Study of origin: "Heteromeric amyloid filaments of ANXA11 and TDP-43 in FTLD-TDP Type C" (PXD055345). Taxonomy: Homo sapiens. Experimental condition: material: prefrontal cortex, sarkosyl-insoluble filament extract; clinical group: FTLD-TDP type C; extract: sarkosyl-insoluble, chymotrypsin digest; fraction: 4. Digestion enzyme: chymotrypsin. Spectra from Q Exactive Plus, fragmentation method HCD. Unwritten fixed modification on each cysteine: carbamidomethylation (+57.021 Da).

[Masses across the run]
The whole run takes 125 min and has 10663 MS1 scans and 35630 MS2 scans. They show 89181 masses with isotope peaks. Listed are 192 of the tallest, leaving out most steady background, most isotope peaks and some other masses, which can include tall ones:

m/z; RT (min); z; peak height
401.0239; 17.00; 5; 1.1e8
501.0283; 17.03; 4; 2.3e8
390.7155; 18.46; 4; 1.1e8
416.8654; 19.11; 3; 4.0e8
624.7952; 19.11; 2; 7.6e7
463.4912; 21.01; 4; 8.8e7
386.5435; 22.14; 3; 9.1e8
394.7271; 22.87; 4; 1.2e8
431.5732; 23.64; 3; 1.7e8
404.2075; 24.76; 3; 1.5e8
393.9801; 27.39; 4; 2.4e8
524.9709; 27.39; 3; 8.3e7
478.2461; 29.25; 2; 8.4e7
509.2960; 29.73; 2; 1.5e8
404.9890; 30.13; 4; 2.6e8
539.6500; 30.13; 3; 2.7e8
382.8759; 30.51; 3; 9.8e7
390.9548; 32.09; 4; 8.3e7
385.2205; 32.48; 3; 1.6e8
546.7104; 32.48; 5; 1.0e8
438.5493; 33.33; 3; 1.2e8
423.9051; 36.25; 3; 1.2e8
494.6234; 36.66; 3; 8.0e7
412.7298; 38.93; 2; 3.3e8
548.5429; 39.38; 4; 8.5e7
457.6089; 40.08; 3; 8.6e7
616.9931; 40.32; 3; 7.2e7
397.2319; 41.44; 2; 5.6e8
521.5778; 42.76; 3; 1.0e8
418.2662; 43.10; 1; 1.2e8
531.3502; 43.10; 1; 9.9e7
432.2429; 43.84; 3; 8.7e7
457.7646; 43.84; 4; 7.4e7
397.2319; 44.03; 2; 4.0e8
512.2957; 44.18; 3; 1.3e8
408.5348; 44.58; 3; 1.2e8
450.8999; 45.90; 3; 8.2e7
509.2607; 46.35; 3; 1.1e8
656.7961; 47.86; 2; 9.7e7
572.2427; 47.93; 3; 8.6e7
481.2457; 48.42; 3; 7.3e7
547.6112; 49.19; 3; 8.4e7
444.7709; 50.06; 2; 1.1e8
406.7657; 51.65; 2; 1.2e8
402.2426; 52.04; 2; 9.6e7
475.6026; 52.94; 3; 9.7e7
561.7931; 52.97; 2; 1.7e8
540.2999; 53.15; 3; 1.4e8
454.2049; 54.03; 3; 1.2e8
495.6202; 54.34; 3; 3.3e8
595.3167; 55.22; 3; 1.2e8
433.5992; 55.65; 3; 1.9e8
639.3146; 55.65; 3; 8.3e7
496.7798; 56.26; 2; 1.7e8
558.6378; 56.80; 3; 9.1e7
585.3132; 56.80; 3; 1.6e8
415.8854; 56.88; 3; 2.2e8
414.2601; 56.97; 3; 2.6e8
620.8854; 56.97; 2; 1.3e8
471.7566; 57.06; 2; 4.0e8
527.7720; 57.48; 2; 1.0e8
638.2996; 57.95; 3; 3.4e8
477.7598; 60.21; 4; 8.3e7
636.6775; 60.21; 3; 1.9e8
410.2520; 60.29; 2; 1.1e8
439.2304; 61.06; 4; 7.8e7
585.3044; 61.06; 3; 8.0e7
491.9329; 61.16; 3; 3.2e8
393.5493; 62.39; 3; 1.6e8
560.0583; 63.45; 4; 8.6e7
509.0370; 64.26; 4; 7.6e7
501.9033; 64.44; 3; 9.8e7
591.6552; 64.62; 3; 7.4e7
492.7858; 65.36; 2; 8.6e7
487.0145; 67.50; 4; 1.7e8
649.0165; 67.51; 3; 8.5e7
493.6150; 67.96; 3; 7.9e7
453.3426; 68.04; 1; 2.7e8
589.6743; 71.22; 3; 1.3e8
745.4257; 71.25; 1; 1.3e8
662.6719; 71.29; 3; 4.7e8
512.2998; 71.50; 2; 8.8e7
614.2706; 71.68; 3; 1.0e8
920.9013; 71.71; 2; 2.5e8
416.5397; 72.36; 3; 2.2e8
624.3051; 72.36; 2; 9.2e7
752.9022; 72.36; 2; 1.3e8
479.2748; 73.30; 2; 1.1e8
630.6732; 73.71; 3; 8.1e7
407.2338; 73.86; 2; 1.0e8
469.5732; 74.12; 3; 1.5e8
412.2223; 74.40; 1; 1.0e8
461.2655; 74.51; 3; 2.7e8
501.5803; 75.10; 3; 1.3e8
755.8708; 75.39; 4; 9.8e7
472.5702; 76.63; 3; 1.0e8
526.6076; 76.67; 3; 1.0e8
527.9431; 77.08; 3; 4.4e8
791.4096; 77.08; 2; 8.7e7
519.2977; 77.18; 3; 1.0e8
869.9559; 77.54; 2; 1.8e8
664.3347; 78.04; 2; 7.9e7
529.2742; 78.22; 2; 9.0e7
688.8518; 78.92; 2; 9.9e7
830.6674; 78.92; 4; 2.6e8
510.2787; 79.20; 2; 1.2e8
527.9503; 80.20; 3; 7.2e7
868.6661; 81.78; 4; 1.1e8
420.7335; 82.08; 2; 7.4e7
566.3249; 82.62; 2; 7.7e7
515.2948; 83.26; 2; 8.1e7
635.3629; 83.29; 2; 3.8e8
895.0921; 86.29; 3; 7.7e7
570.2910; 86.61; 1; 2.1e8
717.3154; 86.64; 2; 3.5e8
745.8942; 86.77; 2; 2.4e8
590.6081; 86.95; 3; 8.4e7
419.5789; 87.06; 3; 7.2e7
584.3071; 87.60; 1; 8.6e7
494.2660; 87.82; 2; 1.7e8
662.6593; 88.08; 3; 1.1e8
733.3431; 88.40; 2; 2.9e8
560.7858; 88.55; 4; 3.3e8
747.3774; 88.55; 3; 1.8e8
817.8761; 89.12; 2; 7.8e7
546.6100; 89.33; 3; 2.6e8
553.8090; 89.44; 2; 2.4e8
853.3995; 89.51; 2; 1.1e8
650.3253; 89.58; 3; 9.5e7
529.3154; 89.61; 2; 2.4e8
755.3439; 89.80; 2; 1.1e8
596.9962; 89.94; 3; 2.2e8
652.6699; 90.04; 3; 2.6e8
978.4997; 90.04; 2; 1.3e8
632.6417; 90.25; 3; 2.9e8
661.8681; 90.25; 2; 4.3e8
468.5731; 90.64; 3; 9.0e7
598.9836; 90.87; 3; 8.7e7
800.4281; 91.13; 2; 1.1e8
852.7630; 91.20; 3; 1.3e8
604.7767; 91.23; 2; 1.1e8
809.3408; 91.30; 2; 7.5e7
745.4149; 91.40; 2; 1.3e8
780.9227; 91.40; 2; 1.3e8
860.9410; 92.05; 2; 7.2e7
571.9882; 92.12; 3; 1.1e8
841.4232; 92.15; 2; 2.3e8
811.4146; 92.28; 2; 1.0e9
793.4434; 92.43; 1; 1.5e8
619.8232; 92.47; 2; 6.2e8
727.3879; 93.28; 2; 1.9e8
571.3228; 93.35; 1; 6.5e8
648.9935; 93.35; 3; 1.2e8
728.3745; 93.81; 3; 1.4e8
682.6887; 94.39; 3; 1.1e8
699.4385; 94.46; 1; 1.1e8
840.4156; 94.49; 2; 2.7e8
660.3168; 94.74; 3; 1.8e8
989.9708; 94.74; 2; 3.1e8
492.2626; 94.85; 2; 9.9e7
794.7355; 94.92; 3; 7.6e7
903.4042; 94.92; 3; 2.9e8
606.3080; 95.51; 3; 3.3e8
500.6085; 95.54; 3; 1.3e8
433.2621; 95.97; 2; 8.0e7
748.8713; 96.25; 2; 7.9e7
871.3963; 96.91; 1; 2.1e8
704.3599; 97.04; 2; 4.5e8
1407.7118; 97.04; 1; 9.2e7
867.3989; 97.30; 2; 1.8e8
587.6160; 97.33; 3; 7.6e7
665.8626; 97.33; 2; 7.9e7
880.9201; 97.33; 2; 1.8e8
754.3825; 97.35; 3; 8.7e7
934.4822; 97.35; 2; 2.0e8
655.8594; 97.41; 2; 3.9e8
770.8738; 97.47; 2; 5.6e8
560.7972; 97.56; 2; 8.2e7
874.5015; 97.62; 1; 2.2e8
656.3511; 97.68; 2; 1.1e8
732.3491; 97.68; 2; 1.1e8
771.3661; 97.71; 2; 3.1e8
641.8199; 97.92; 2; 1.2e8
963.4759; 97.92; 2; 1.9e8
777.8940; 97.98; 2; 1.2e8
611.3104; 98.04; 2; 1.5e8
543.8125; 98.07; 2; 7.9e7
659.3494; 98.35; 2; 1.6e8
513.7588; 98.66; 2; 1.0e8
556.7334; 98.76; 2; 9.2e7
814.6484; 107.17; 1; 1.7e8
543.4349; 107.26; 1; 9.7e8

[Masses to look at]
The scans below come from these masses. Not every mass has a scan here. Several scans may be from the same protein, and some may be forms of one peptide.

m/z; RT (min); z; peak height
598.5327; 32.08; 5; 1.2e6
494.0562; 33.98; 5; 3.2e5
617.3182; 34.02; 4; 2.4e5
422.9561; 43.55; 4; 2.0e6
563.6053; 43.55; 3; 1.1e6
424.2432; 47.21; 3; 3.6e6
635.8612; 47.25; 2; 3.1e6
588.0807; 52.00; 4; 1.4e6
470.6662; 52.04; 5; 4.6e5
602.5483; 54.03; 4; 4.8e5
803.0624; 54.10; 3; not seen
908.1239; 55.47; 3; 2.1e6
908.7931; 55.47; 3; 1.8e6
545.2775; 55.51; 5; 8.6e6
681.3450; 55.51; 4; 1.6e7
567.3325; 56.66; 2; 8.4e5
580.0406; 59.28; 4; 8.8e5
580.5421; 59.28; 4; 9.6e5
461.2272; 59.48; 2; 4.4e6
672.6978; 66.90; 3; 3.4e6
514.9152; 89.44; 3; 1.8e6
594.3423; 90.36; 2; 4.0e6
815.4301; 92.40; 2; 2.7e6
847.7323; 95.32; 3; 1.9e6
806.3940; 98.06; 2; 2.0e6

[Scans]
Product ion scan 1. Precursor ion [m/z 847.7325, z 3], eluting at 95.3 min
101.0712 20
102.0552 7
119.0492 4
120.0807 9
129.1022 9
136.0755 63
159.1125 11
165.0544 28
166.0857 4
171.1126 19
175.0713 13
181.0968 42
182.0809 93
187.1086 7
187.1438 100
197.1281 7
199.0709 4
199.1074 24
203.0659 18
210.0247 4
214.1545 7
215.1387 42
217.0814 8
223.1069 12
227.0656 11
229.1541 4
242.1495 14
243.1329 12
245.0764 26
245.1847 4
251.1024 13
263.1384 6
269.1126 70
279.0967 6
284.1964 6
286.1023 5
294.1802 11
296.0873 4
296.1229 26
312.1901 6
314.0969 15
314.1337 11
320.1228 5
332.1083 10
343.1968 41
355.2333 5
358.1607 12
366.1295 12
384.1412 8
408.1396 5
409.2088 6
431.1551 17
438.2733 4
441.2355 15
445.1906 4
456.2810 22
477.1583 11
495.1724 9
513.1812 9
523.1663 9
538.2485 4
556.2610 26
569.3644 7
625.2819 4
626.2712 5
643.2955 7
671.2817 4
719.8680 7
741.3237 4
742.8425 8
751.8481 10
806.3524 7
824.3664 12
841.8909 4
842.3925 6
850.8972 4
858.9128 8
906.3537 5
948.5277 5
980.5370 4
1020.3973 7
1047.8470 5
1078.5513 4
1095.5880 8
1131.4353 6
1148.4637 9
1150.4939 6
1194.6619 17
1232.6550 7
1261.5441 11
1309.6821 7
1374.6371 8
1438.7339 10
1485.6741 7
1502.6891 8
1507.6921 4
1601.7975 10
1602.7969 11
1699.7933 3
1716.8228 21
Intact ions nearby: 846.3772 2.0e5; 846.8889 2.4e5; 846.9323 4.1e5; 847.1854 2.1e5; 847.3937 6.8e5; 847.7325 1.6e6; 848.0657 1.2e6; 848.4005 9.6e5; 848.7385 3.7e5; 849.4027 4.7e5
What it could be:
  TIQLIQNHFVDEYDPTIEDSY at M+1 - 0.99
Source protein: GTPase KRas (KRAS, P01116) (or a close relative)
Fragment ions: 187.1438 (a2), 182.0809 (y1), 269.1126 (y2), 136.0755 (Imm-Y), 181.0968 (int. PT-H2O), 215.1387 (b2), 343.1968 (b3), 556.2610 (int. PTIED), 245.0764 (int. DE), 296.1229 (int. DPT-H2O), 199.1074 (int. PT), 456.2810 (b4), 1716.8228 (b14), 101.0712 (Imm-Q), 171.1126 (int. PT-CO), 203.0659 (int. DS), 1194.6619 (b10), 314.0969 (int. EDS-H2O), 441.2355 (int. PTIE), 242.1495 (int. IQ), 251.1024 (y2-H2O), 175.0713 (int. DS-CO), 366.1295 (y3-H2O), 243.1329 (int. IE), 358.1607 (int. IED), 824.3664 (y7), 1602.7969 (b13 isotope), 314.1337 (int. DPT), 227.0656 (int. DE-H2O), 294.1802 (int. PTI-H2O), 332.1083 (int. EDS), 1438.7339 (b12), 1601.7975 (b13), 120.0807 (Imm-F), 495.1724 (y4-H2O), 513.1812 (y4), 523.1663 (int. DEYD), 217.0814 (int. DE-CO), 1095.5880 (b9), 384.1412 (y3), 858.9128 (b14++), 1309.6821 (b11), 214.1545 (int. IQ-CO), 806.3524 (y7-H2O), 569.3644 (b5), 102.0552 (Imm-E), 197.1281 (b2-H2O), 719.8680 (b12++), 643.2955 (int. PTIEDS), 279.0967 (int. YD), 312.1901 (int. PTI), 355.2333 (int. IQL), 948.5277 (b8), 626.2712 (y5), 408.1396 (int. DEY), 438.2733 (b4-H2O), 445.1906 (int. IEDS), 1699.7933 (b14-NH3)

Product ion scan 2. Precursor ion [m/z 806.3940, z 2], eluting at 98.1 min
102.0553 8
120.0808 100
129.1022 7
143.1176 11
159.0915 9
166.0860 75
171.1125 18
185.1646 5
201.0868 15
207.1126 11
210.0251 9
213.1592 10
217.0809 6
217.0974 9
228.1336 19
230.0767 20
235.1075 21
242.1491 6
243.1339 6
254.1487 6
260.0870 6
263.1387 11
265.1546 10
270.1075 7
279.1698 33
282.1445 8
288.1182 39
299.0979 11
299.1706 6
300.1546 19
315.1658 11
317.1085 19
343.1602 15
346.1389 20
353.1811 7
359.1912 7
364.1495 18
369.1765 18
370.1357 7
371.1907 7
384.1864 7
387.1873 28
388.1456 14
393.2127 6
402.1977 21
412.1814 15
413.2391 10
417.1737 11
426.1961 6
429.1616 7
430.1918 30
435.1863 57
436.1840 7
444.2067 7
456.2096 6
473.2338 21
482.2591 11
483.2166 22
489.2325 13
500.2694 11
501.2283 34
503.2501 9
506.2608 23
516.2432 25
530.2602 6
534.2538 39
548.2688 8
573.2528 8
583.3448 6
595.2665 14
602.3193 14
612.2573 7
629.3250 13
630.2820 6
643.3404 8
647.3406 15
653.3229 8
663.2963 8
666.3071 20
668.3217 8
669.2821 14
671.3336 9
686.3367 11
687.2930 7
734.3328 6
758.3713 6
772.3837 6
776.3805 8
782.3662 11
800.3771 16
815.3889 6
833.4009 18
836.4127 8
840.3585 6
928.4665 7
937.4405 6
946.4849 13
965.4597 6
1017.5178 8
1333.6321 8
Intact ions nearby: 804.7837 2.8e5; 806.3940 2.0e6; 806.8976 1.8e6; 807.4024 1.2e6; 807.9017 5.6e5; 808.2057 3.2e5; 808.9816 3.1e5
What it could be:
  FSEAVIEGLASDGGLF - 0.99
Source protein: Threonine synthase-like 1 (THNSL1, Q8IYQ7)
Fragment ions: 120.0808 (Imm-F), 166.0860 (y1), 435.1863 (b4), 534.2538 (b5), 288.1182 (int. SEA), 279.1698 (y2), 387.1873 (int. SEAV), 516.2432 (b5-H2O), 506.2608 (a5), 235.1075 (b2), 666.3071 (y7), 230.0767 (int. DGG), 346.1389 (b3-H2O), 228.1336 (int. GGL), 317.1085 (int. SDGG), 300.1546 (int. EAV), 833.4009 (b8), 171.1125 (int. AV), 364.1495 (b3), 201.0868 (int. EA), 647.3406 (b6), 343.1602 (int. DGGL), 595.2665 (y6), 946.4849 (b9), 629.3250 (b6-H2O), 207.1126 (a2), 417.1737 (b4-H2O), 143.1176 (int. AV-CO), 213.1592 (int. VI), 413.2391 (int. EAVI), 217.0974 (b2-H2O), 776.3805 (b7), 1333.6321 (b14), 282.1445 (int. EAV-H2O), 836.4127 (y9), 1017.5178 (b10), 102.0553 (Imm-E), 371.1907 (int. EGLA), 270.1075 (int. SEA-H2O), 928.4665 (b9-H2O), 217.0809 (int. SE), 242.1491 (int. GLA), 243.1339 (int. IE), 815.3889 (b8-H2O), 758.3713 (b7-H2O), 393.2127 (y4), 965.4597 (y10), 260.0870 (int. SDG), 185.1646 (int. VI-CO)

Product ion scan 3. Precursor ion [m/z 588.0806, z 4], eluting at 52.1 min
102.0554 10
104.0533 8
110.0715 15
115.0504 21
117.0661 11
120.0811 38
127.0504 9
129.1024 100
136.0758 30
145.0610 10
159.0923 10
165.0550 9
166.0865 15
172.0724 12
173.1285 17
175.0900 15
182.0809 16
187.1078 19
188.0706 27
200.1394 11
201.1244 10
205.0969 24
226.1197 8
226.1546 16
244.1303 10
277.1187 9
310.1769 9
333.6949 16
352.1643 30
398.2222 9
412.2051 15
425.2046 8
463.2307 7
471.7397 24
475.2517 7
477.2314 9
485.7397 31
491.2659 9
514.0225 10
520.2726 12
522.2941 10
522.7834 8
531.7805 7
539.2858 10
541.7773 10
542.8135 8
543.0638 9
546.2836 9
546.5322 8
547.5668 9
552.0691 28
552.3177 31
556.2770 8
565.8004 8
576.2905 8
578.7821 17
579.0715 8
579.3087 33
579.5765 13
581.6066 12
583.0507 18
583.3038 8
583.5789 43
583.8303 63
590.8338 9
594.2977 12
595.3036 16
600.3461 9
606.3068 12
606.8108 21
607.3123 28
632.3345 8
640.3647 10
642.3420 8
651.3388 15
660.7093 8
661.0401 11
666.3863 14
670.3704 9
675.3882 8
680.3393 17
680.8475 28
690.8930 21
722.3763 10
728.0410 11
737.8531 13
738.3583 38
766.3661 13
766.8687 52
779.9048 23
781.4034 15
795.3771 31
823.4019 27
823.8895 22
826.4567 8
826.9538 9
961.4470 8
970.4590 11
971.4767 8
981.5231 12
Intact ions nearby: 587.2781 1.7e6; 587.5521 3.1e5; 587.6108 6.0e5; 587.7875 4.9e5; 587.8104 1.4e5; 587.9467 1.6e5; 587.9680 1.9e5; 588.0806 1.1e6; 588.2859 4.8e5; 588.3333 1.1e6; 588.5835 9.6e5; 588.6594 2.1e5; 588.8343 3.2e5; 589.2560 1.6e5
What it could be:
  GSPKVTKDGVTVAKSIDLKDKY - 0.99
Source protein: 60 kDa heat shock protein, mitochondrial (HSPD1, P10809)
Fragment ions: 583.8303 (prec-NH3++++), 583.5789 (prec-H2O++++), 552.3177 (b6-H2O), 136.0758 (Imm-Y), 552.0691 (y20++++), 690.8930 (y12++), 182.0809 (y1), 333.6949 (y5++), 781.4034 (y6), 666.3863 (y5), 981.5231 (y8), 117.0661 (a2), 661.0401 (y18+++ isotope), 145.0610 (b2), 640.3647 (y11++), 826.9538 (y15++ isotope), 127.0504 (b2-H2O), 491.2659 (y8++), 310.1769 (y2), 398.2222 (b8-H2O++), 590.8338 (y10++), 425.2046 (y3), 826.4567 (y15++), 660.7093 (y18+++)

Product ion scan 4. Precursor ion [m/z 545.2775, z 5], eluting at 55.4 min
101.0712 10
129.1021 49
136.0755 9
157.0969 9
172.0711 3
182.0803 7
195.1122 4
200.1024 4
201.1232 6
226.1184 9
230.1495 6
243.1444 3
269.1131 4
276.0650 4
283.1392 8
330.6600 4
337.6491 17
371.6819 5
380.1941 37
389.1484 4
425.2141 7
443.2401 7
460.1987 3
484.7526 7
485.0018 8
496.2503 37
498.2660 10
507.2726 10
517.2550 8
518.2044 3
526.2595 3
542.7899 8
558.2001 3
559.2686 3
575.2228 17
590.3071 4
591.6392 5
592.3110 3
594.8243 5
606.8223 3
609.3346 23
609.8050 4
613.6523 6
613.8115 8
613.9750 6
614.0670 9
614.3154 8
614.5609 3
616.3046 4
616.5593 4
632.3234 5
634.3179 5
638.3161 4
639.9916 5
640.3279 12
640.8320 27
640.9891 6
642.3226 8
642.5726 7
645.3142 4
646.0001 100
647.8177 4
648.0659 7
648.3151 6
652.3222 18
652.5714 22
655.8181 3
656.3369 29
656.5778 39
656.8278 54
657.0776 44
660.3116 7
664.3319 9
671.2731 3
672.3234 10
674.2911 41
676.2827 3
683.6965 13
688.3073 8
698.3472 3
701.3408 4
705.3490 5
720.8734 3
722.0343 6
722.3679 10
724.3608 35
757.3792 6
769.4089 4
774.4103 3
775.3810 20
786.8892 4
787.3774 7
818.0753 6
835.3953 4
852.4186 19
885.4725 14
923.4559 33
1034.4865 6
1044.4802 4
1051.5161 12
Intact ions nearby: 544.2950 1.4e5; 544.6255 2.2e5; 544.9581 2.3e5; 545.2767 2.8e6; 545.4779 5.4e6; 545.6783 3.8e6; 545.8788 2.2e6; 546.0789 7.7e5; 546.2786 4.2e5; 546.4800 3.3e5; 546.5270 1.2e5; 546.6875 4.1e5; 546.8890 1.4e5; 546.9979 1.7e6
What it could be:
  VGNKCDLPSRTVDTKQAQDLARSY - 0.99
Source protein: GTPase KRas (KRAS, P01116)
Fragment ions: 646.0001 (y17+++), 129.1021 (a2), 674.2911 (b6), 496.2503 (y4), 724.3608 (y6), 923.4559 (y8), 656.3369 (int. PSRTVD), 640.8320 (y11++), 609.3346 (y5), 775.3810 (y20+++), 852.4186 (y7), 337.6491 (b6++), 683.6965 (y18+++), 1051.5161 (y9), 722.3679 (y19+++ isotope), 101.0712 (Imm-Q), 157.0969 (b2), 136.0755 (Imm-Y), 517.2550 (y9-H2O++), 787.3774 (b7), 182.0803 (y1), 425.2141 (y3), 613.6523 (y16+++), 722.0343 (y19+++), 1034.4865 (y9-NH3), 230.1495 (int. TK), 201.1232 (int. TV), 818.0753 (y21+++), 632.3234 (y11-NH3++), 705.3490 (b19+++), 276.0650 (int. CD), 269.1131 (y2), 200.1024 (int. QA), 835.3953 (y7-NH3), 590.3071 (y10++), 389.1484 (int. CDL), 243.1444 (a3), 592.3110 (y5-NH3), 460.1987 (int. GNKC), 698.3472 (y12++), 518.2044 (int. NKCD), 526.2595 (y9++), 559.2686 (b5), 172.0711 (int. GN)

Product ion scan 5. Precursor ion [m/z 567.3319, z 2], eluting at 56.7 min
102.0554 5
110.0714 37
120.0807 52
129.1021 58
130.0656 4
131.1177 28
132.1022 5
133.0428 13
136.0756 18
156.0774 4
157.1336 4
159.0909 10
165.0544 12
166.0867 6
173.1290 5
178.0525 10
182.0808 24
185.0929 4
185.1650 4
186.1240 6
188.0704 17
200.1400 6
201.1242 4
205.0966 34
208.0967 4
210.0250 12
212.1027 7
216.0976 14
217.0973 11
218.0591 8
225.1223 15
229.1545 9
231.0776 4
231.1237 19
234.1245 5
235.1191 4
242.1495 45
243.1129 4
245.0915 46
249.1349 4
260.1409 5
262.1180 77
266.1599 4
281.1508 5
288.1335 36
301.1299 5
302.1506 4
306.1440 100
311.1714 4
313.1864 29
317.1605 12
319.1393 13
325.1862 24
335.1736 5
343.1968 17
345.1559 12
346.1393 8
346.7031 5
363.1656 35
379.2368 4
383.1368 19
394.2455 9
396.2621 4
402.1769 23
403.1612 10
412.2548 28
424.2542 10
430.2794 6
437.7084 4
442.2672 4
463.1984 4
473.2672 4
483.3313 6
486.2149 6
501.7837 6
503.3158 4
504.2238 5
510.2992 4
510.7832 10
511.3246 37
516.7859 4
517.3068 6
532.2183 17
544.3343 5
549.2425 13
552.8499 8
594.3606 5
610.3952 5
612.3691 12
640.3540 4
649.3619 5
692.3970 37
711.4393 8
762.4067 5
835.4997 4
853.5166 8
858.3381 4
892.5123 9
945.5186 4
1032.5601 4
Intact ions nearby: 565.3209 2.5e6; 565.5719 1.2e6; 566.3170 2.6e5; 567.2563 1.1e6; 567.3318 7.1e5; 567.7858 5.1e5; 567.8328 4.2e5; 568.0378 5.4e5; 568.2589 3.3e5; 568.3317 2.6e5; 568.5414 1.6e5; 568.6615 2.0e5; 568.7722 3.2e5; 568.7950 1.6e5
What it could be:
  LQTVPSKVVY - 0.99
Source protein: Small ribosomal subunit protein uS3m (MRPS24, Q96EL2)
Fragment ions: 242.1495 (b2), 692.3970 (y6), 325.1862 (b3-H2O), 182.0808 (y1), 136.0756 (Imm-Y), 343.1968 (b3), 225.1223 (b2-NH3), 510.7832 (y9++), 424.2542 (b4-H2O), 892.5123 (y8), 853.5166 (b8), 501.7837 (y9-H2O++), 346.7031 (y6++), 281.1508 (y2), 835.4997 (b8-H2O), 442.2672 (b4)

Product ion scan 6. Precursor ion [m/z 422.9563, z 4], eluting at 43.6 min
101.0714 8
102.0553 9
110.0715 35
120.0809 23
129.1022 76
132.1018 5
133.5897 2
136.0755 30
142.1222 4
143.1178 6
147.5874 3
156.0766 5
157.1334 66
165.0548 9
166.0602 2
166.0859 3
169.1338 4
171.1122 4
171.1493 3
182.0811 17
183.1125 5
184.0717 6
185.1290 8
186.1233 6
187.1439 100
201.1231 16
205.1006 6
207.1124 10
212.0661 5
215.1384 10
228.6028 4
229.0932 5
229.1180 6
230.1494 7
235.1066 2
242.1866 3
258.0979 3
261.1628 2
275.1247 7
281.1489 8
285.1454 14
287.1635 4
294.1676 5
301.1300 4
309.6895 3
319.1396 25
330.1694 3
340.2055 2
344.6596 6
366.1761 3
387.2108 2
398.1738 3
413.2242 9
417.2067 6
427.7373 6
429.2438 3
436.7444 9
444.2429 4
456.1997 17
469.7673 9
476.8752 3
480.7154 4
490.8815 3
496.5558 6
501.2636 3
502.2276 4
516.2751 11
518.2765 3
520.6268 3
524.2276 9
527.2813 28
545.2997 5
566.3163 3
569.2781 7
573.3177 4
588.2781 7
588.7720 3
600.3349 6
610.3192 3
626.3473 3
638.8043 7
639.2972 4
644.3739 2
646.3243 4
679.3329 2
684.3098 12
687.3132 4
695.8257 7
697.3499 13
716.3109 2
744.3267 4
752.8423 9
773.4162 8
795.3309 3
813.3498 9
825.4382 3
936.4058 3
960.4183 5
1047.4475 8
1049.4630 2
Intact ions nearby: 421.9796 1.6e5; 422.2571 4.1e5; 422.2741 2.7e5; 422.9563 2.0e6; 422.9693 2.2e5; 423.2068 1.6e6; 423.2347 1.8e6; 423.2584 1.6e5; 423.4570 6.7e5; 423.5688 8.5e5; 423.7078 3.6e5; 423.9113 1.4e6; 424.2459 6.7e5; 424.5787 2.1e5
What it could be:
  AINNTKSFEDIHHY - 0.99
Source protein: GTPase KRas (KRAS, P01116)
Fragment ions: 157.1334 (a2), 110.0715 (Imm-H), 136.0755 (Imm-Y), 319.1396 (y2), 120.0809 (Imm-F), 182.0811 (y1), 456.1997 (y3), 285.1454 (y4++), 684.3098 (y5), 524.2276 (y8++), 752.8423 (y12++), 102.0553 (Imm-E), 813.3498 (y6), 1047.4475 (y8), 185.1290 (b2), 588.2781 (y9++), 695.8257 (y11++), 569.2781 (y4), 638.8043 (y10++), 960.4183 (y7), 744.3267 (y12-NH3++), 502.2276 (y12+++), 228.6028 (y3++), 480.7154 (y7++), 301.1300 (y2-H2O), 687.3132 (y11-NH3++), 366.1761 (int. DIH), 795.3309 (y6-H2O), 398.1738 (y6-H2O++)

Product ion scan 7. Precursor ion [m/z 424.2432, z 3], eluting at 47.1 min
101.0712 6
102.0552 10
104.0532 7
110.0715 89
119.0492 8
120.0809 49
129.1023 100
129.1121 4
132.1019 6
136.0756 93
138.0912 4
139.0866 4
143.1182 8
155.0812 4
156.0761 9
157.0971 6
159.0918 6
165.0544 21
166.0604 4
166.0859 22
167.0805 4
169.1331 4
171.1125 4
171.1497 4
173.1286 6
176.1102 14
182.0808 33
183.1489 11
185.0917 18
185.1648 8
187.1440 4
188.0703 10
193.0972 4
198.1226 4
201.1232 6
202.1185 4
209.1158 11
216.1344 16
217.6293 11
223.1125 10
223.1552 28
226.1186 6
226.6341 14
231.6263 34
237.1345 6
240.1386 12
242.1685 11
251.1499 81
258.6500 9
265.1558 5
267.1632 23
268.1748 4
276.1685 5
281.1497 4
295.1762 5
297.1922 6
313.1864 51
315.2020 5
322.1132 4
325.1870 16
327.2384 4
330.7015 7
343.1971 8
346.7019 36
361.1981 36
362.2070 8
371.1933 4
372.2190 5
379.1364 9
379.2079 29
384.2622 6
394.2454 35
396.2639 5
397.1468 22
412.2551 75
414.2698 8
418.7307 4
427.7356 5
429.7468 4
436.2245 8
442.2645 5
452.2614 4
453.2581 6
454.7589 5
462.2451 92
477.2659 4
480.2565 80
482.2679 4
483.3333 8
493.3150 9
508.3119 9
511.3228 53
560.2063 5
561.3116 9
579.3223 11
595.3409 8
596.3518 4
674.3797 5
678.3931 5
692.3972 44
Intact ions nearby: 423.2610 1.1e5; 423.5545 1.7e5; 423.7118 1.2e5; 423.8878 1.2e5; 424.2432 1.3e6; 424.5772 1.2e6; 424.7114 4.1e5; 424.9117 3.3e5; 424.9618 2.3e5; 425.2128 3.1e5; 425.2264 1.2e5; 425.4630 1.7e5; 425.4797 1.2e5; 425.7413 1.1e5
Compared with scan 5, the neutral mass is about 137.06 Da heavier. Recurring here: scan 5's y1, y2, y6 and y6++. Moved by the same mass: scan 5's b2 to 379.2079 (b3 here), b3 to 480.2565 (b4 here), b4 to 579.3223 (b5 here).
What it could be:
  HLQTVPSKVVY - 0.99
Source protein: Small ribosomal subunit protein uS3m (MRPS24, Q96EL2)
Fragment ions: 136.0756 (Imm-Y), 462.2451 (b4-H2O), 110.0715 (Imm-H), 251.1499 (b2), 480.2565 (b4), 412.2551 (int. VPSK), 511.3228 (int. PSKVV), 313.1864 (int. PSK), 692.3972 (y6), 361.1981 (b3-H2O), 346.7019 (y6++), 231.6263 (b4-H2O++), 182.0808 (y1), 379.2079 (b3), 223.1552 (a2), 185.0917 (int. PS), 325.1870 (int. LQT-H2O), 216.1344 (int. SK), 579.3223 (b5), 561.3116 (b5-H2O), 508.3119 (y4), 343.1971 (int. LQT), 362.2070 (y3-H2O), 595.3409 (y5), 414.2698 (int. SKVV), 101.0712 (Imm-Q), 173.1286 (int. TV-CO), 201.1232 (int. TV), 157.0971 (int. PS-CO), 297.1922 (int. SKV-H2O), 674.3797 (y6-H2O), 315.2020 (int. SKV), 442.2645 (int. LQTV), 295.1762 (int. PSK-H2O), 327.2384 (int. KVV), 167.0805 (int. PS-H2O), 452.2614 (a4), 281.1497 (y2), 198.1226 (int. SK-H2O)

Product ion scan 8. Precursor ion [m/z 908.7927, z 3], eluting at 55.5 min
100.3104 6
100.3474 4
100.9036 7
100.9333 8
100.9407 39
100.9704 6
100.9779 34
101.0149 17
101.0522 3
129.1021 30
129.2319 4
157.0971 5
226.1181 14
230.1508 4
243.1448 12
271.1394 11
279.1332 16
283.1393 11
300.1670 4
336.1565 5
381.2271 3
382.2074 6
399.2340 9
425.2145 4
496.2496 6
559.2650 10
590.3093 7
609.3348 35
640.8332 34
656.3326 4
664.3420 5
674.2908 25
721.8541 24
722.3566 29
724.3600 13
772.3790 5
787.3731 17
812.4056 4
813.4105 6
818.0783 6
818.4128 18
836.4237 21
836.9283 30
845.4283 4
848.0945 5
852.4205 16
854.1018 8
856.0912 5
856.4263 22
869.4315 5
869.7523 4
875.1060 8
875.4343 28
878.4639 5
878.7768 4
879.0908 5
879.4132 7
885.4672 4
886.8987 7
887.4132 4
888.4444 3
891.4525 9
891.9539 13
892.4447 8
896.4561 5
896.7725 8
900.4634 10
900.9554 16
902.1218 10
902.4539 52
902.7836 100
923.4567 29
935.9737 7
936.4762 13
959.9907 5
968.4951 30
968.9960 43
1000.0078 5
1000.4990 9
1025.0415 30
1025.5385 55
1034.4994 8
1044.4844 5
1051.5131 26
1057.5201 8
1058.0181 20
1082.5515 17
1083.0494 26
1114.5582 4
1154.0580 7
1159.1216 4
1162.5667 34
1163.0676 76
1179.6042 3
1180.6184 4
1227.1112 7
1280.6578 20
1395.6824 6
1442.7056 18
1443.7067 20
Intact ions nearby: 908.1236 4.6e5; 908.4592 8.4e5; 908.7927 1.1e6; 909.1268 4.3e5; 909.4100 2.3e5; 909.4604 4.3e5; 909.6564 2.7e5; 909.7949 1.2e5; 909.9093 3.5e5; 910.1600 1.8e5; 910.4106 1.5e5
What it could be:
  VGNKCDLPSRTVDTKQAQDLARSY at M+2 - 0.99
Source protein: GTPase KRas (KRAS, P01116)
Fragment ions: 902.7836 (prec-NH3+++ isotope), 1163.0676 (y20++ isotope), 1025.5385 (y18++ isotope), 902.4539 (prec-NH3+++), 968.9960 (y17++ isotope), 609.3348 (y5), 1162.5667 (y20++), 640.8332 (y11++), 968.4951 (y17++), 1025.0415 (y18++), 129.1021 (a2), 836.9283 (b15++ isotope), 722.3566 (b13++ isotope), 923.4567 (y8), 875.4343 (y23+++ isotope), 1051.5131 (y9), 1083.0494 (y19++ isotope), 674.2908 (b6), 721.8541 (b13++), 856.4263 (y22+++ isotope), 836.4237 (b15++), 1058.0181 (b19++ isotope), 1280.6578 (y11), 1443.7067 (b13 isotope), 818.4128 (y21+++ isotope), 1442.7056 (b13), 787.3731 (b7), 1082.5515 (y19++), 852.4205 (y7), 936.4762 (b17++ isotope), 891.9539 (b16-H2O++ isotope), 724.3600 (y6), 243.1448 (a3), 271.1394 (b3), 902.1218 (prec-H2O+++), 900.4634 (b16++), 559.2650 (b5), 399.2340 (b4), 891.4525 (b16-H2O++), 875.1060 (y23+++), 1057.5201 (b19++), 935.9737 (b17++), 590.3093 (y10++), 1154.0580 (y20-NH3++), 496.2496 (y4), 818.0783 (y21+++), 1395.6824 (y12), 382.2074 (b4-NH3), 856.0912 (y22+++), 772.3790 (b14++), 664.3420 (b12++), 1000.0078 (b18++), 959.9907 (y17-NH3++), 157.0971 (b2), 300.1670 (int. GNK), 425.2145 (y3), 656.3326 (int. PSRTVD), 230.1508 (int. TK), 1179.6042 (y10), 381.2271 (b4-H2O)

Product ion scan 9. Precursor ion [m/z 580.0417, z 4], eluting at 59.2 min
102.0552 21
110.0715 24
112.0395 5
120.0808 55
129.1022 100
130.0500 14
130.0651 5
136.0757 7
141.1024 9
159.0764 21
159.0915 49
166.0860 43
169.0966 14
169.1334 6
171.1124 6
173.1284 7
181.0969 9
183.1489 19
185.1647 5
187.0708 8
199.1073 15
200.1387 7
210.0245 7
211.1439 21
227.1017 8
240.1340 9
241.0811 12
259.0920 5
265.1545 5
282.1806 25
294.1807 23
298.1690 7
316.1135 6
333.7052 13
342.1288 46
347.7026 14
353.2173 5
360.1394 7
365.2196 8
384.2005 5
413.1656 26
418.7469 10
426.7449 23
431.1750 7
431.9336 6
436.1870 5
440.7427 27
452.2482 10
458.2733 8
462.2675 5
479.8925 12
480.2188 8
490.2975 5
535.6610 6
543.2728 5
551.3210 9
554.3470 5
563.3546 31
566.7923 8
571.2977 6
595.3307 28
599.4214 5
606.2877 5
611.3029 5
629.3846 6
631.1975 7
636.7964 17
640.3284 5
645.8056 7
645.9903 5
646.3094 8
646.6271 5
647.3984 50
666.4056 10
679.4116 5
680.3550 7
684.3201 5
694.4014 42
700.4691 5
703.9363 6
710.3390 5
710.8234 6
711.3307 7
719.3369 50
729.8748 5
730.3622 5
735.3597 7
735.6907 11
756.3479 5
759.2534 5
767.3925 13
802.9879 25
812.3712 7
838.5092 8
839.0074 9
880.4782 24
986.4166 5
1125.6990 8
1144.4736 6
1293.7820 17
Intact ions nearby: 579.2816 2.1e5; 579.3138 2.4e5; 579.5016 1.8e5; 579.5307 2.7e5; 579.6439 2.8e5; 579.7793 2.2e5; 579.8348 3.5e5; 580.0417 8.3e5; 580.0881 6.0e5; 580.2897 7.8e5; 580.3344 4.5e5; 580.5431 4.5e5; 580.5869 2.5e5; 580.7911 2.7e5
What it could be:
  ISTRHVWPEDCEQKVSAKF - 0.99
Source protein: Threonine synthase-like 1 (THNSL1, Q8IYQ7)
Fragment ions: 120.0808 (Imm-F), 719.3369 (y12++), 159.0915 (Imm-W), 342.1288 (int. PED), 166.0860 (y1), 694.4014 (b6), 595.3307 (b5), 440.7427 (b7++), 110.0715 (Imm-H), 880.4782 (b7), 294.1807 (y2), 102.0552 (Imm-E), 347.7026 (b6++), 479.8925 (y12+++), 735.6907 (y18+++ isotope), 452.2482 (y4), 666.4056 (a6), 551.3210 (y5), 365.2196 (y3), 458.2733 (b4), 735.3597 (y18+++), 173.1284 (a2), 812.3712 (y13++), 711.3307 (y12-NH3++ isotope), 298.1690 (b5++), 631.1975 (int. PEDCE), 710.8234 (y12-NH3++), 606.2877 (y10++), 611.3029 (b10++), 710.3390 (y12-H2O++), 679.4116 (y6)

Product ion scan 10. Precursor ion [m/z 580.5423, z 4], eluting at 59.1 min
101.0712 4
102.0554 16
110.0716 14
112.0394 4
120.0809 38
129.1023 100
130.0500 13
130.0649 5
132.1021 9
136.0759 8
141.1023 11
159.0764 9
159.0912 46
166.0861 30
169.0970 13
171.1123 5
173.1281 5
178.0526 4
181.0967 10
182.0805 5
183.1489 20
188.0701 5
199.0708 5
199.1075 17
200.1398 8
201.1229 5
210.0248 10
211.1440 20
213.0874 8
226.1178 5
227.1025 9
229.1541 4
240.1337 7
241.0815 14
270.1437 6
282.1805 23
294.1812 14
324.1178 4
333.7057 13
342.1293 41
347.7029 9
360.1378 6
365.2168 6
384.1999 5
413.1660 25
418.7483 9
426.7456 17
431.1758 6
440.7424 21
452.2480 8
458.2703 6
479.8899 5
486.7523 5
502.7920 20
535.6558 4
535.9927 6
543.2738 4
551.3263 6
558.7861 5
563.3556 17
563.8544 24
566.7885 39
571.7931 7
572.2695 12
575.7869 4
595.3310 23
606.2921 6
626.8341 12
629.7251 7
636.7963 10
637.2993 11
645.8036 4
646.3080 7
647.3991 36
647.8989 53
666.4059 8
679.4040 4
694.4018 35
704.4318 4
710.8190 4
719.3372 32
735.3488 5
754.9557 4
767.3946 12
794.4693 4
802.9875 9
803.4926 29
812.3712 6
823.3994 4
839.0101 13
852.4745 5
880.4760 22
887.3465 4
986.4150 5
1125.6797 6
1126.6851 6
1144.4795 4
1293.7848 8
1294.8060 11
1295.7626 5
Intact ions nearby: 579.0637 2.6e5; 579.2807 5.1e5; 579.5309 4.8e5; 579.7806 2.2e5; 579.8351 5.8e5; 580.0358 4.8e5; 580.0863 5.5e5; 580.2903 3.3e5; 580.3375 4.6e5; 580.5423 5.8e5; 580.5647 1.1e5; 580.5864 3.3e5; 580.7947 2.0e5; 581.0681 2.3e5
What it could be:
  ISTRHVWPEDCEQKVSAKF at M+2 - 0.99
Source protein: Threonine synthase-like 1 (THNSL1, Q8IYQ7)
Fragment ions: 159.0912 (Imm-W), 342.1293 (int. PED), 120.0809 (Imm-F), 694.4018 (b6), 719.3372 (y12++), 166.0861 (y1), 595.3310 (b5), 880.4760 (b7), 440.7424 (b7++), 102.0554 (Imm-E), 294.1812 (y2), 110.0716 (Imm-H), 347.7029 (b6++), 666.4059 (a6), 452.2480 (y4), 458.2703 (b4), 606.2921 (y10++), 551.3263 (y5), 365.2168 (y3), 812.3712 (y13++), 173.1281 (a2), 201.1229 (b2), 735.3488 (y18+++), 479.8899 (y12+++), 679.4040 (y6), 710.8190 (y12-NH3++), 575.7869 (prec-NH3++++), 101.0712 (Imm-Q), 324.1178 (int. PED-H2O)

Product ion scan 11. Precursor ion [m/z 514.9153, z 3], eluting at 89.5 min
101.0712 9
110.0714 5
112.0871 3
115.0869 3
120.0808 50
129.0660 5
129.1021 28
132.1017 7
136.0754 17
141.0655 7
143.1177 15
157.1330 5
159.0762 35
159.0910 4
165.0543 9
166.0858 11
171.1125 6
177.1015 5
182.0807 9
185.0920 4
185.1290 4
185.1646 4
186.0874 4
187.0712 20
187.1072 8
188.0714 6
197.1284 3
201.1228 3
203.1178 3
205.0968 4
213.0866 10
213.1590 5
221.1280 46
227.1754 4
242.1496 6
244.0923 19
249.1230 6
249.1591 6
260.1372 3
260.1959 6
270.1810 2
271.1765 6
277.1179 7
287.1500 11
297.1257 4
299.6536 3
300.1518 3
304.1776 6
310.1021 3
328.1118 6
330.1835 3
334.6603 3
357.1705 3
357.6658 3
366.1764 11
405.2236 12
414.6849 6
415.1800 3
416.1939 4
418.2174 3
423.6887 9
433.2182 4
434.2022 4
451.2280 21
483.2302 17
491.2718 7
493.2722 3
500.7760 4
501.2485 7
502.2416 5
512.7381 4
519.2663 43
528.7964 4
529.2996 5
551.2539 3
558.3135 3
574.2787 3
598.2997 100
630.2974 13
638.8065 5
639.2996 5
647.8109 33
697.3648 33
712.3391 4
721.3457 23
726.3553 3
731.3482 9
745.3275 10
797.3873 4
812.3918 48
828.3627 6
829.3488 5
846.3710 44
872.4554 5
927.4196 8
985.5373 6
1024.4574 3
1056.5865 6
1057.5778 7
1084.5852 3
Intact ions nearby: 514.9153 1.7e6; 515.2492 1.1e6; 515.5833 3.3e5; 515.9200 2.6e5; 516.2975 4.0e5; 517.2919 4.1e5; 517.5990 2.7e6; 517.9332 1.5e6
What it could be:
  TFRNPDDVFREF - 0.99
Source protein: DnaJ homolog subfamily B member 6 (DNAJB6, O75190)
Fragment ions: 598.2997 (y4), 120.0808 (Imm-F), 812.3918 (y6), 221.1280 (a2), 846.3710 (b7), 519.2663 (b4), 647.8109 (y10++), 697.3648 (y5), 721.3457 (y11++), 451.2280 (y3), 483.2302 (int. RNPD), 405.2236 (b3), 166.0858 (y1), 366.1764 (b6++), 213.0866 (int. PD), 731.3482 (b6), 423.6887 (b7++), 927.4196 (y7), 491.2718 (a4), 277.1179 (y2-H2O), 414.6849 (b7-H2O++), 249.1230 (b2), 328.1118 (int. PDD), 828.3627 (b7-H2O), 304.1776 (int. FR), 829.3488 (b7-NH3), 502.2416 (b4-NH3), 639.2996 (y10-NH3++), 638.8065 (y10-H2O++), 434.2022 (y3-NH3), 512.7381 (y8++), 433.2182 (y3-H2O), 712.3391 (y11-H2O++), 185.0920 (int. PD-CO), 300.1518 (b5-NH3++), 418.2174 (int. FRN), 299.6536 (y4++), 260.1372 (b4++), 357.1705 (b6-H2O++), 357.6658 (b6-NH3++), 415.1800 (b7-NH3++), 203.1178 (b3++), 112.0871 (Imm-R-NH3)

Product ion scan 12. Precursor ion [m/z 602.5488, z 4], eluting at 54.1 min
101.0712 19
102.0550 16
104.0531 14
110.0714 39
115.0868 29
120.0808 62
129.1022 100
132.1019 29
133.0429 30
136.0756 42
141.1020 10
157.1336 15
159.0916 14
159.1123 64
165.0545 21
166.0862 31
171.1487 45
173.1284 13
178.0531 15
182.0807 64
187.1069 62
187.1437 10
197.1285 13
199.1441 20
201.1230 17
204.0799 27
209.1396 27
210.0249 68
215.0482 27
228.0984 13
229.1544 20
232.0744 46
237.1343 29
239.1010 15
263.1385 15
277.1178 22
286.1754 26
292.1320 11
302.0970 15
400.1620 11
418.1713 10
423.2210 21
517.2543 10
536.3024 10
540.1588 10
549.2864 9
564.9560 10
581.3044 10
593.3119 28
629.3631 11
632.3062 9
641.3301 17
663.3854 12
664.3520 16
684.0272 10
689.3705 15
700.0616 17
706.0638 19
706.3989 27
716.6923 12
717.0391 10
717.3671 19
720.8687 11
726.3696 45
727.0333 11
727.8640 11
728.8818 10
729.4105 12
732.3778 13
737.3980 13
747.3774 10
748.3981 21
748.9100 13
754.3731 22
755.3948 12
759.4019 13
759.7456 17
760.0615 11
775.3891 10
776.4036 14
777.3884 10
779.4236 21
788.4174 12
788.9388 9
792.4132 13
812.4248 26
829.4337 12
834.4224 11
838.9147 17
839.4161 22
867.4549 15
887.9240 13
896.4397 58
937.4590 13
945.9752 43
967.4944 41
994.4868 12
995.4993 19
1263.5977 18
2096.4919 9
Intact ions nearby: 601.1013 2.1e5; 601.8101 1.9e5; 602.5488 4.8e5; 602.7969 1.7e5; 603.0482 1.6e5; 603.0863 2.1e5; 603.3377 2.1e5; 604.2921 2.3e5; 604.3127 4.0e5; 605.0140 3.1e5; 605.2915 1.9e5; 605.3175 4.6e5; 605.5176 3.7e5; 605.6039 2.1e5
What it could be:
  ACSVVVDGEVKHCVINKTATGY - 0.90
Source protein: Phosphatidylinositol 3-kinase regulatory subunit alpha (PIK3R1, P27986)
Fragment ions: 182.0807 (y1), 896.4397 (y16++), 232.0744 (b2), 945.9752 (y17++), 136.0756 (Imm-Y), 110.0714 (Imm-H), 133.0429 (Imm-C(cam)), 204.0799 (a2), 286.1754 (int. SVV), 839.4161 (y15++ isotope), 754.3731 (y7), 995.4993 (y18++), 1263.5977 (y11), 838.9147 (y15++), 102.0550 (Imm-E), 302.0970 (int. DGE), 867.4549 (y8), 239.1010 (y2), 937.4590 (y17-NH3++), 887.9240 (y16-NH3++), 400.1620 (b4-H2O), 418.1713 (b4), 632.3062 (y11++)

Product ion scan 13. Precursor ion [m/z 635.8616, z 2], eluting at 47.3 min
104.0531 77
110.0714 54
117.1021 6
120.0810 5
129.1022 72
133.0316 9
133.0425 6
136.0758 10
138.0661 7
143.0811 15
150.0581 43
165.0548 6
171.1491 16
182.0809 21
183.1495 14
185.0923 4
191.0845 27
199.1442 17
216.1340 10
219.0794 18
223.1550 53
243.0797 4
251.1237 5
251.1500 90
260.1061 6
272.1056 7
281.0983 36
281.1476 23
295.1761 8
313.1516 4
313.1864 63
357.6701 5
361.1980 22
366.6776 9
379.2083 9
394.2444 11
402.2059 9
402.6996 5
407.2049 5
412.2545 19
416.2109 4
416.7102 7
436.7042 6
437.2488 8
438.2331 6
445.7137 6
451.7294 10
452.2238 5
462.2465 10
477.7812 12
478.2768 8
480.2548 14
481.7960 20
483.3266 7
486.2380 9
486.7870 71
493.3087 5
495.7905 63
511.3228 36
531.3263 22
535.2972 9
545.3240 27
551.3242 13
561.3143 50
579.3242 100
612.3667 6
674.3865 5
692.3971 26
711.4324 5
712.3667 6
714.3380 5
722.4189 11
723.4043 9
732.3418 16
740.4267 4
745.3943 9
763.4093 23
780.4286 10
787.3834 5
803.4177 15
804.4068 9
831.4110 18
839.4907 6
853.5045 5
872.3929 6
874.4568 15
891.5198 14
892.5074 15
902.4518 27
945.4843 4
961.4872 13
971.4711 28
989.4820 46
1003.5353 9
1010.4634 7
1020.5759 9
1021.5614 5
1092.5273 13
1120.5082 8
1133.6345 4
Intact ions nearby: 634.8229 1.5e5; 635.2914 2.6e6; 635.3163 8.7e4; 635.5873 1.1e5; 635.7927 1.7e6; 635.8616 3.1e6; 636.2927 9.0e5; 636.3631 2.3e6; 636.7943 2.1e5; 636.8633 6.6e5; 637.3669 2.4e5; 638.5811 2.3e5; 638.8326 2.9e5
Same neutral mass as scan 7, in a different charge state and at about the same time. Shared peaks include that scan's b2, b3, b4, b5, y1, y2 and y6.
What it could be:
  HLQTVPSKVVY - 0.99
Source protein: Small ribosomal subunit protein uS3m (MRPS24, Q96EL2)
Fragment ions: 579.3242 (b5), 251.1500 (b2), 486.7870 (b9-H2O++), 313.1864 (int. PSK), 495.7905 (b9++), 110.0714 (Imm-H), 223.1550 (a2), 561.3143 (b5-H2O), 511.3228 (int. PSKVV), 545.3240 (b10++), 692.3971 (y6), 281.1476 (y2), 763.4093 (b7), 361.1980 (b3-H2O), 182.0809 (y1), 412.2545 (int. VPSK), 199.1442 (int. VV), 171.1491 (int. VV-CO), 892.5074 (y8), 480.2548 (b4), 216.1340 (int. SK), 462.2465 (b4-H2O), 136.0758 (Imm-Y), 1020.5759 (y9), 745.3943 (b7-H2O), 379.2083 (b3), 1003.5353 (y9-NH3), 295.1761 (int. PSK-H2O), 437.2488 (b8-H2O++), 674.3865 (y6-H2O), 185.0923 (int. PS)

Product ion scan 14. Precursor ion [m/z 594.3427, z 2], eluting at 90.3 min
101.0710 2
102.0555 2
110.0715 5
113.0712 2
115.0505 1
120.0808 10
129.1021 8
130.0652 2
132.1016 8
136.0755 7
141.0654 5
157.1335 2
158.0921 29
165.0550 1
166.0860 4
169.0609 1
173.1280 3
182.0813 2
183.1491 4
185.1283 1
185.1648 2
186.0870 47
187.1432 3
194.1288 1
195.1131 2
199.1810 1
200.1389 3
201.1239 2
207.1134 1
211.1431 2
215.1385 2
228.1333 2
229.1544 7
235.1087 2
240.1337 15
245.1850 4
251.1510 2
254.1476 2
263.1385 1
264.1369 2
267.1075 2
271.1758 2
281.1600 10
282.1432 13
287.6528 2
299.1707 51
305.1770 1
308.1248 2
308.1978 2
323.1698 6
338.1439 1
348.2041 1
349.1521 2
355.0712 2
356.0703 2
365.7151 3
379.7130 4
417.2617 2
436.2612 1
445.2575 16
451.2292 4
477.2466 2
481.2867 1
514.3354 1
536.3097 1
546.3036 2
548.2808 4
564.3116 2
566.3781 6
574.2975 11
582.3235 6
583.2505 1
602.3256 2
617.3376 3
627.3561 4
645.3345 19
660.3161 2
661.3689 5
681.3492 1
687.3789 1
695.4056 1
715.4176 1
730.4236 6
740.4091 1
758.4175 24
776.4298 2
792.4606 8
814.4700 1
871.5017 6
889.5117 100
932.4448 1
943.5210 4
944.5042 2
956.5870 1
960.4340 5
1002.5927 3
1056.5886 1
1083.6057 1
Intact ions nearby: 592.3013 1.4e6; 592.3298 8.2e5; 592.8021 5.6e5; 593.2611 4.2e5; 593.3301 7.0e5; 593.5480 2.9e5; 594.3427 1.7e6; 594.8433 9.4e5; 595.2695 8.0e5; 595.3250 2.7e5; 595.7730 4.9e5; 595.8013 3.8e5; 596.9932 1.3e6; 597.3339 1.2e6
What it could be:
  NALPPLHEALL - 0.90
  NALPPLEHALL - 0.05
Source protein: Threonine synthase-like 1 (THNSL1, Q8IYQ7)
Fragment ions for the first candidate: 889.5117 (y8), 299.1707 (b3), 186.0870 (b2), 158.0921 (a2), 645.3345 (int. PPLHEA), 445.2575 (int. PPLH), 282.1432 (b3-NH3), 574.2975 (int. PPLHE), 281.1600 (b3-H2O), 792.4606 (y7), 132.1016 (y1), 582.3235 (y5), 871.5017 (y8-H2O), 661.3689 (int. PLHEAL), 110.0715 (Imm-H), 245.1850 (y2), 451.2292 (int. LHEA), 548.2808 (int. PLHEA), 183.1491 (int. LP-CO), 1002.5927 (y9), 211.1431 (int. LP), 477.2466 (int. PLHE), 271.1758 (a3), 267.1075 (int. HE), 564.3116 (y5-H2O), 308.1978 (int. LPP), 195.1131 (int. PP), 102.0555 (Imm-E), 157.1335 (int. AL-CO), 251.1510 (int. LH), 695.4056 (y6), 1056.5886 (b10), 348.2041 (y6++), 169.0609 (b2-NH3), 338.1439 (int. HEA), 185.1283 (int. AL)

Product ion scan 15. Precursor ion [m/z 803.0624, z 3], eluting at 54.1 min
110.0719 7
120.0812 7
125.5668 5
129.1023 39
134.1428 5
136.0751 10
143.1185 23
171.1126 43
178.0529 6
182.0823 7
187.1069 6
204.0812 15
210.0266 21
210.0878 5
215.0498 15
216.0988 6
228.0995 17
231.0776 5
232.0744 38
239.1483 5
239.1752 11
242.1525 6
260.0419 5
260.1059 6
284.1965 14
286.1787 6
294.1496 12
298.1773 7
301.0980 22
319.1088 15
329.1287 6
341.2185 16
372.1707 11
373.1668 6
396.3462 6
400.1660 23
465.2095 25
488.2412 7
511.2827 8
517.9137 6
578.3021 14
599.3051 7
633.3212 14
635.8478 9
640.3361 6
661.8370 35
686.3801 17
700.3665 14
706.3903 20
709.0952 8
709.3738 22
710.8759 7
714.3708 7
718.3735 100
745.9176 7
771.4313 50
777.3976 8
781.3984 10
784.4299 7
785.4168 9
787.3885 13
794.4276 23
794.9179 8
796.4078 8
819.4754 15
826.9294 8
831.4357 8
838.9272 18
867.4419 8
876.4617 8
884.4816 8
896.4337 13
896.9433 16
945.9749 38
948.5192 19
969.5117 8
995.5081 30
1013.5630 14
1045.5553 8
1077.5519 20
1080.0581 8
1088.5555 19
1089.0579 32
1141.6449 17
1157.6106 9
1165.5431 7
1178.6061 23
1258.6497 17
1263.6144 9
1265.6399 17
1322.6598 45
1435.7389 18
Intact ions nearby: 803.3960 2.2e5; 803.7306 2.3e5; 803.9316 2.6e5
The same neutral mass as scan 12, at another charge and at about the same time. Recurring here: scan 12's b2, y1, y8, y11, y15++, y16++, y17++ and y18++.
What it could be:
  ACSVVVDGEVKHCVINKTATGY - 0.90
Source protein: Phosphatidylinositol 3-kinase regulatory subunit alpha (PIK3R1, P27986)
Fragment ions: 232.0744 (b2), 945.9749 (y17++), 1089.0579 (y20++ isotope), 995.5081 (y18++), 400.1660 (b4-H2O), 301.0980 (b3-H2O), 948.5192 (y9-H2O), 1088.5555 (y20++), 838.9272 (y15++), 896.9433 (y16++ isotope), 204.0812 (a2), 319.1088 (b3), 896.4337 (y16++), 136.0751 (Imm-Y), 1263.6144 (y11), 1080.0581 (y20-NH3++), 867.4419 (y8), 182.0823 (y1), 110.0719 (Imm-H), 640.3361 (y6), 286.1787 (int. SVV)

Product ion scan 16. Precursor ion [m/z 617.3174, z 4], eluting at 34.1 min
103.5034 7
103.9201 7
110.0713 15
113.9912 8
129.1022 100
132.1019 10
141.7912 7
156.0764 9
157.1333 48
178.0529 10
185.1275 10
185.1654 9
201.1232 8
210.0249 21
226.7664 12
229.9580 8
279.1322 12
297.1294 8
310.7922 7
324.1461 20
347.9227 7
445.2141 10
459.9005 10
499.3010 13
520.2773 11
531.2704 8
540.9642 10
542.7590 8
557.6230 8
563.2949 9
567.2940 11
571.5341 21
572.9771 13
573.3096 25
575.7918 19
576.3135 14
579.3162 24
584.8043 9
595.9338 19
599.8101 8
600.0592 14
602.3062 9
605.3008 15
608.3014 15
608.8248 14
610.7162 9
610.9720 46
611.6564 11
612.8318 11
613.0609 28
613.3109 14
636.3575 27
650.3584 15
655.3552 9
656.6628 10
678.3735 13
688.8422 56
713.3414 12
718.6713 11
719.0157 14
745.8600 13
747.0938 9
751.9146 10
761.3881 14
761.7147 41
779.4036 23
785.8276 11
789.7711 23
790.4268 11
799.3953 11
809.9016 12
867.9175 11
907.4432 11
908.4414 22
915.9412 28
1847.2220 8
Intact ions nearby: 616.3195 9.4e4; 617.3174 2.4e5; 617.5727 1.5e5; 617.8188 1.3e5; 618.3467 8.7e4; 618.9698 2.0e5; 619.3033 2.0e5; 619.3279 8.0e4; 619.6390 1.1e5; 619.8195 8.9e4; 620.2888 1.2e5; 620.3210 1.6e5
What it could be:
  ALKWHPDKNPENKEEAERKF - 0.99
Source protein: DnaJ homolog subfamily B member 6 (DNAJB6, O75190) (or a close relative)
Fragment ions: 688.8422 (y11++), 157.1333 (a2), 610.9720 (y15+++), 613.0609 (prec-NH3++++), 915.9412 (y15++), 636.3575 (b5), 579.3162 (y4), 779.4036 (y6), 908.4414 (y7), 575.7918 (y9++), 110.0713 (Imm-H), 650.3584 (y5), 613.3109 (prec-NH3++++ isotope), 761.3881 (y18+++), 499.3010 (b4), 745.8600 (y12++), 809.9016 (y13++), 520.2773 (b13+++), 567.2940 (y9-NH3++), 907.4432 (y15-NH3++), 718.6713 (y17+++), 656.6628 (y16+++), 185.1275 (b2), 563.2949 (b14+++)

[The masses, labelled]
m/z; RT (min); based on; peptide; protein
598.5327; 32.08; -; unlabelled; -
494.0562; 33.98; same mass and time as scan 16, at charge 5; ALKWHPDKNPENKEEAERKF; DNAJB6 (or a close relative)
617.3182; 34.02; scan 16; ALKWHPDKNPENKEEAERKF; DNAJB6 (or a close relative)
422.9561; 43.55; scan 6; AINNTKSFEDIHHY; KRAS
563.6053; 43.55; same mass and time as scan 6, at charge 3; AINNTKSFEDIHHY; KRAS
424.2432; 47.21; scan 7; HLQTVPSKVVY; MRPS24
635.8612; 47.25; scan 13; HLQTVPSKVVY; MRPS24
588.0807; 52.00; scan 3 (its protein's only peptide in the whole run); GSPKVTKDGVTVAKSIDLKDKY; HSPD1 (rests on one peptide)
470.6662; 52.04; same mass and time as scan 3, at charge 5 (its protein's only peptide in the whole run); GSPKVTKDGVTVAKSIDLKDKY; HSPD1 (rests on one peptide)
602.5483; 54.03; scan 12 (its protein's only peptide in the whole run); ACSVVVDGEVKHCVINKTATGY; PIK3R1 (rests on one peptide)
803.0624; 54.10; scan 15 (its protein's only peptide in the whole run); ACSVVVDGEVKHCVINKTATGY; PIK3R1 (rests on one peptide)
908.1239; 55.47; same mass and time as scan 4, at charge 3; VGNKCDLPSRTVDTKQAQDLARSY; KRAS
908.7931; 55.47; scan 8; VGNKCDLPSRTVDTKQAQDLARSY at M+2; KRAS
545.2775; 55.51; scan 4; VGNKCDLPSRTVDTKQAQDLARSY; KRAS
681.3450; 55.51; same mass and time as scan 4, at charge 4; VGNKCDLPSRTVDTKQAQDLARSY; KRAS
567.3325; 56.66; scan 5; LQTVPSKVVY; MRPS24
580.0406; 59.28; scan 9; ISTRHVWPEDCEQKVSAKF; THNSL1
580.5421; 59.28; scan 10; ISTRHVWPEDCEQKVSAKF at M+2; THNSL1
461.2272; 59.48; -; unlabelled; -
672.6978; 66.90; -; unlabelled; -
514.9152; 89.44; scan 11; TFRNPDDVFREF; DNAJB6
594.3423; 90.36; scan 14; NALPPLHEALL; THNSL1
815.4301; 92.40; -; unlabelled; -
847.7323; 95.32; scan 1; TIQLIQNHFVDEYDPTIEDSY at M+1; KRAS (or a close relative)
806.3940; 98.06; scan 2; FSEAVIEGLASDGGLF; THNSL1

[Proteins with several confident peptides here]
- Scans 1, 4, 6 and 8: 3 peptides of GTPase KRas (KRAS, P01116). These scans cover residues 20-40, 83-96 and 114-137 of its 189 residues. 1 of the peptides could also come from a close relative.
- Scans 2, 9, 10 and 14: 3 peptides of Threonine synthase-like 1 (THNSL1, Q8IYQ7). These scans cover residues 232-266 and 699-709 of its 743 residues.
- Scans 5, 7 and 13: 2 peptides of Small ribosomal subunit protein uS3m (MRPS24, Q96EL2). These scans cover residues 154-164 of its 167 residues.
- Scans 11 and 16: 2 peptides of DnaJ homolog subfamily B member 6 (DNAJB6, O75190). These scans cover residues 27-46 and 92-103 of its 326 residues. 1 of the peptides could also come from a close relative.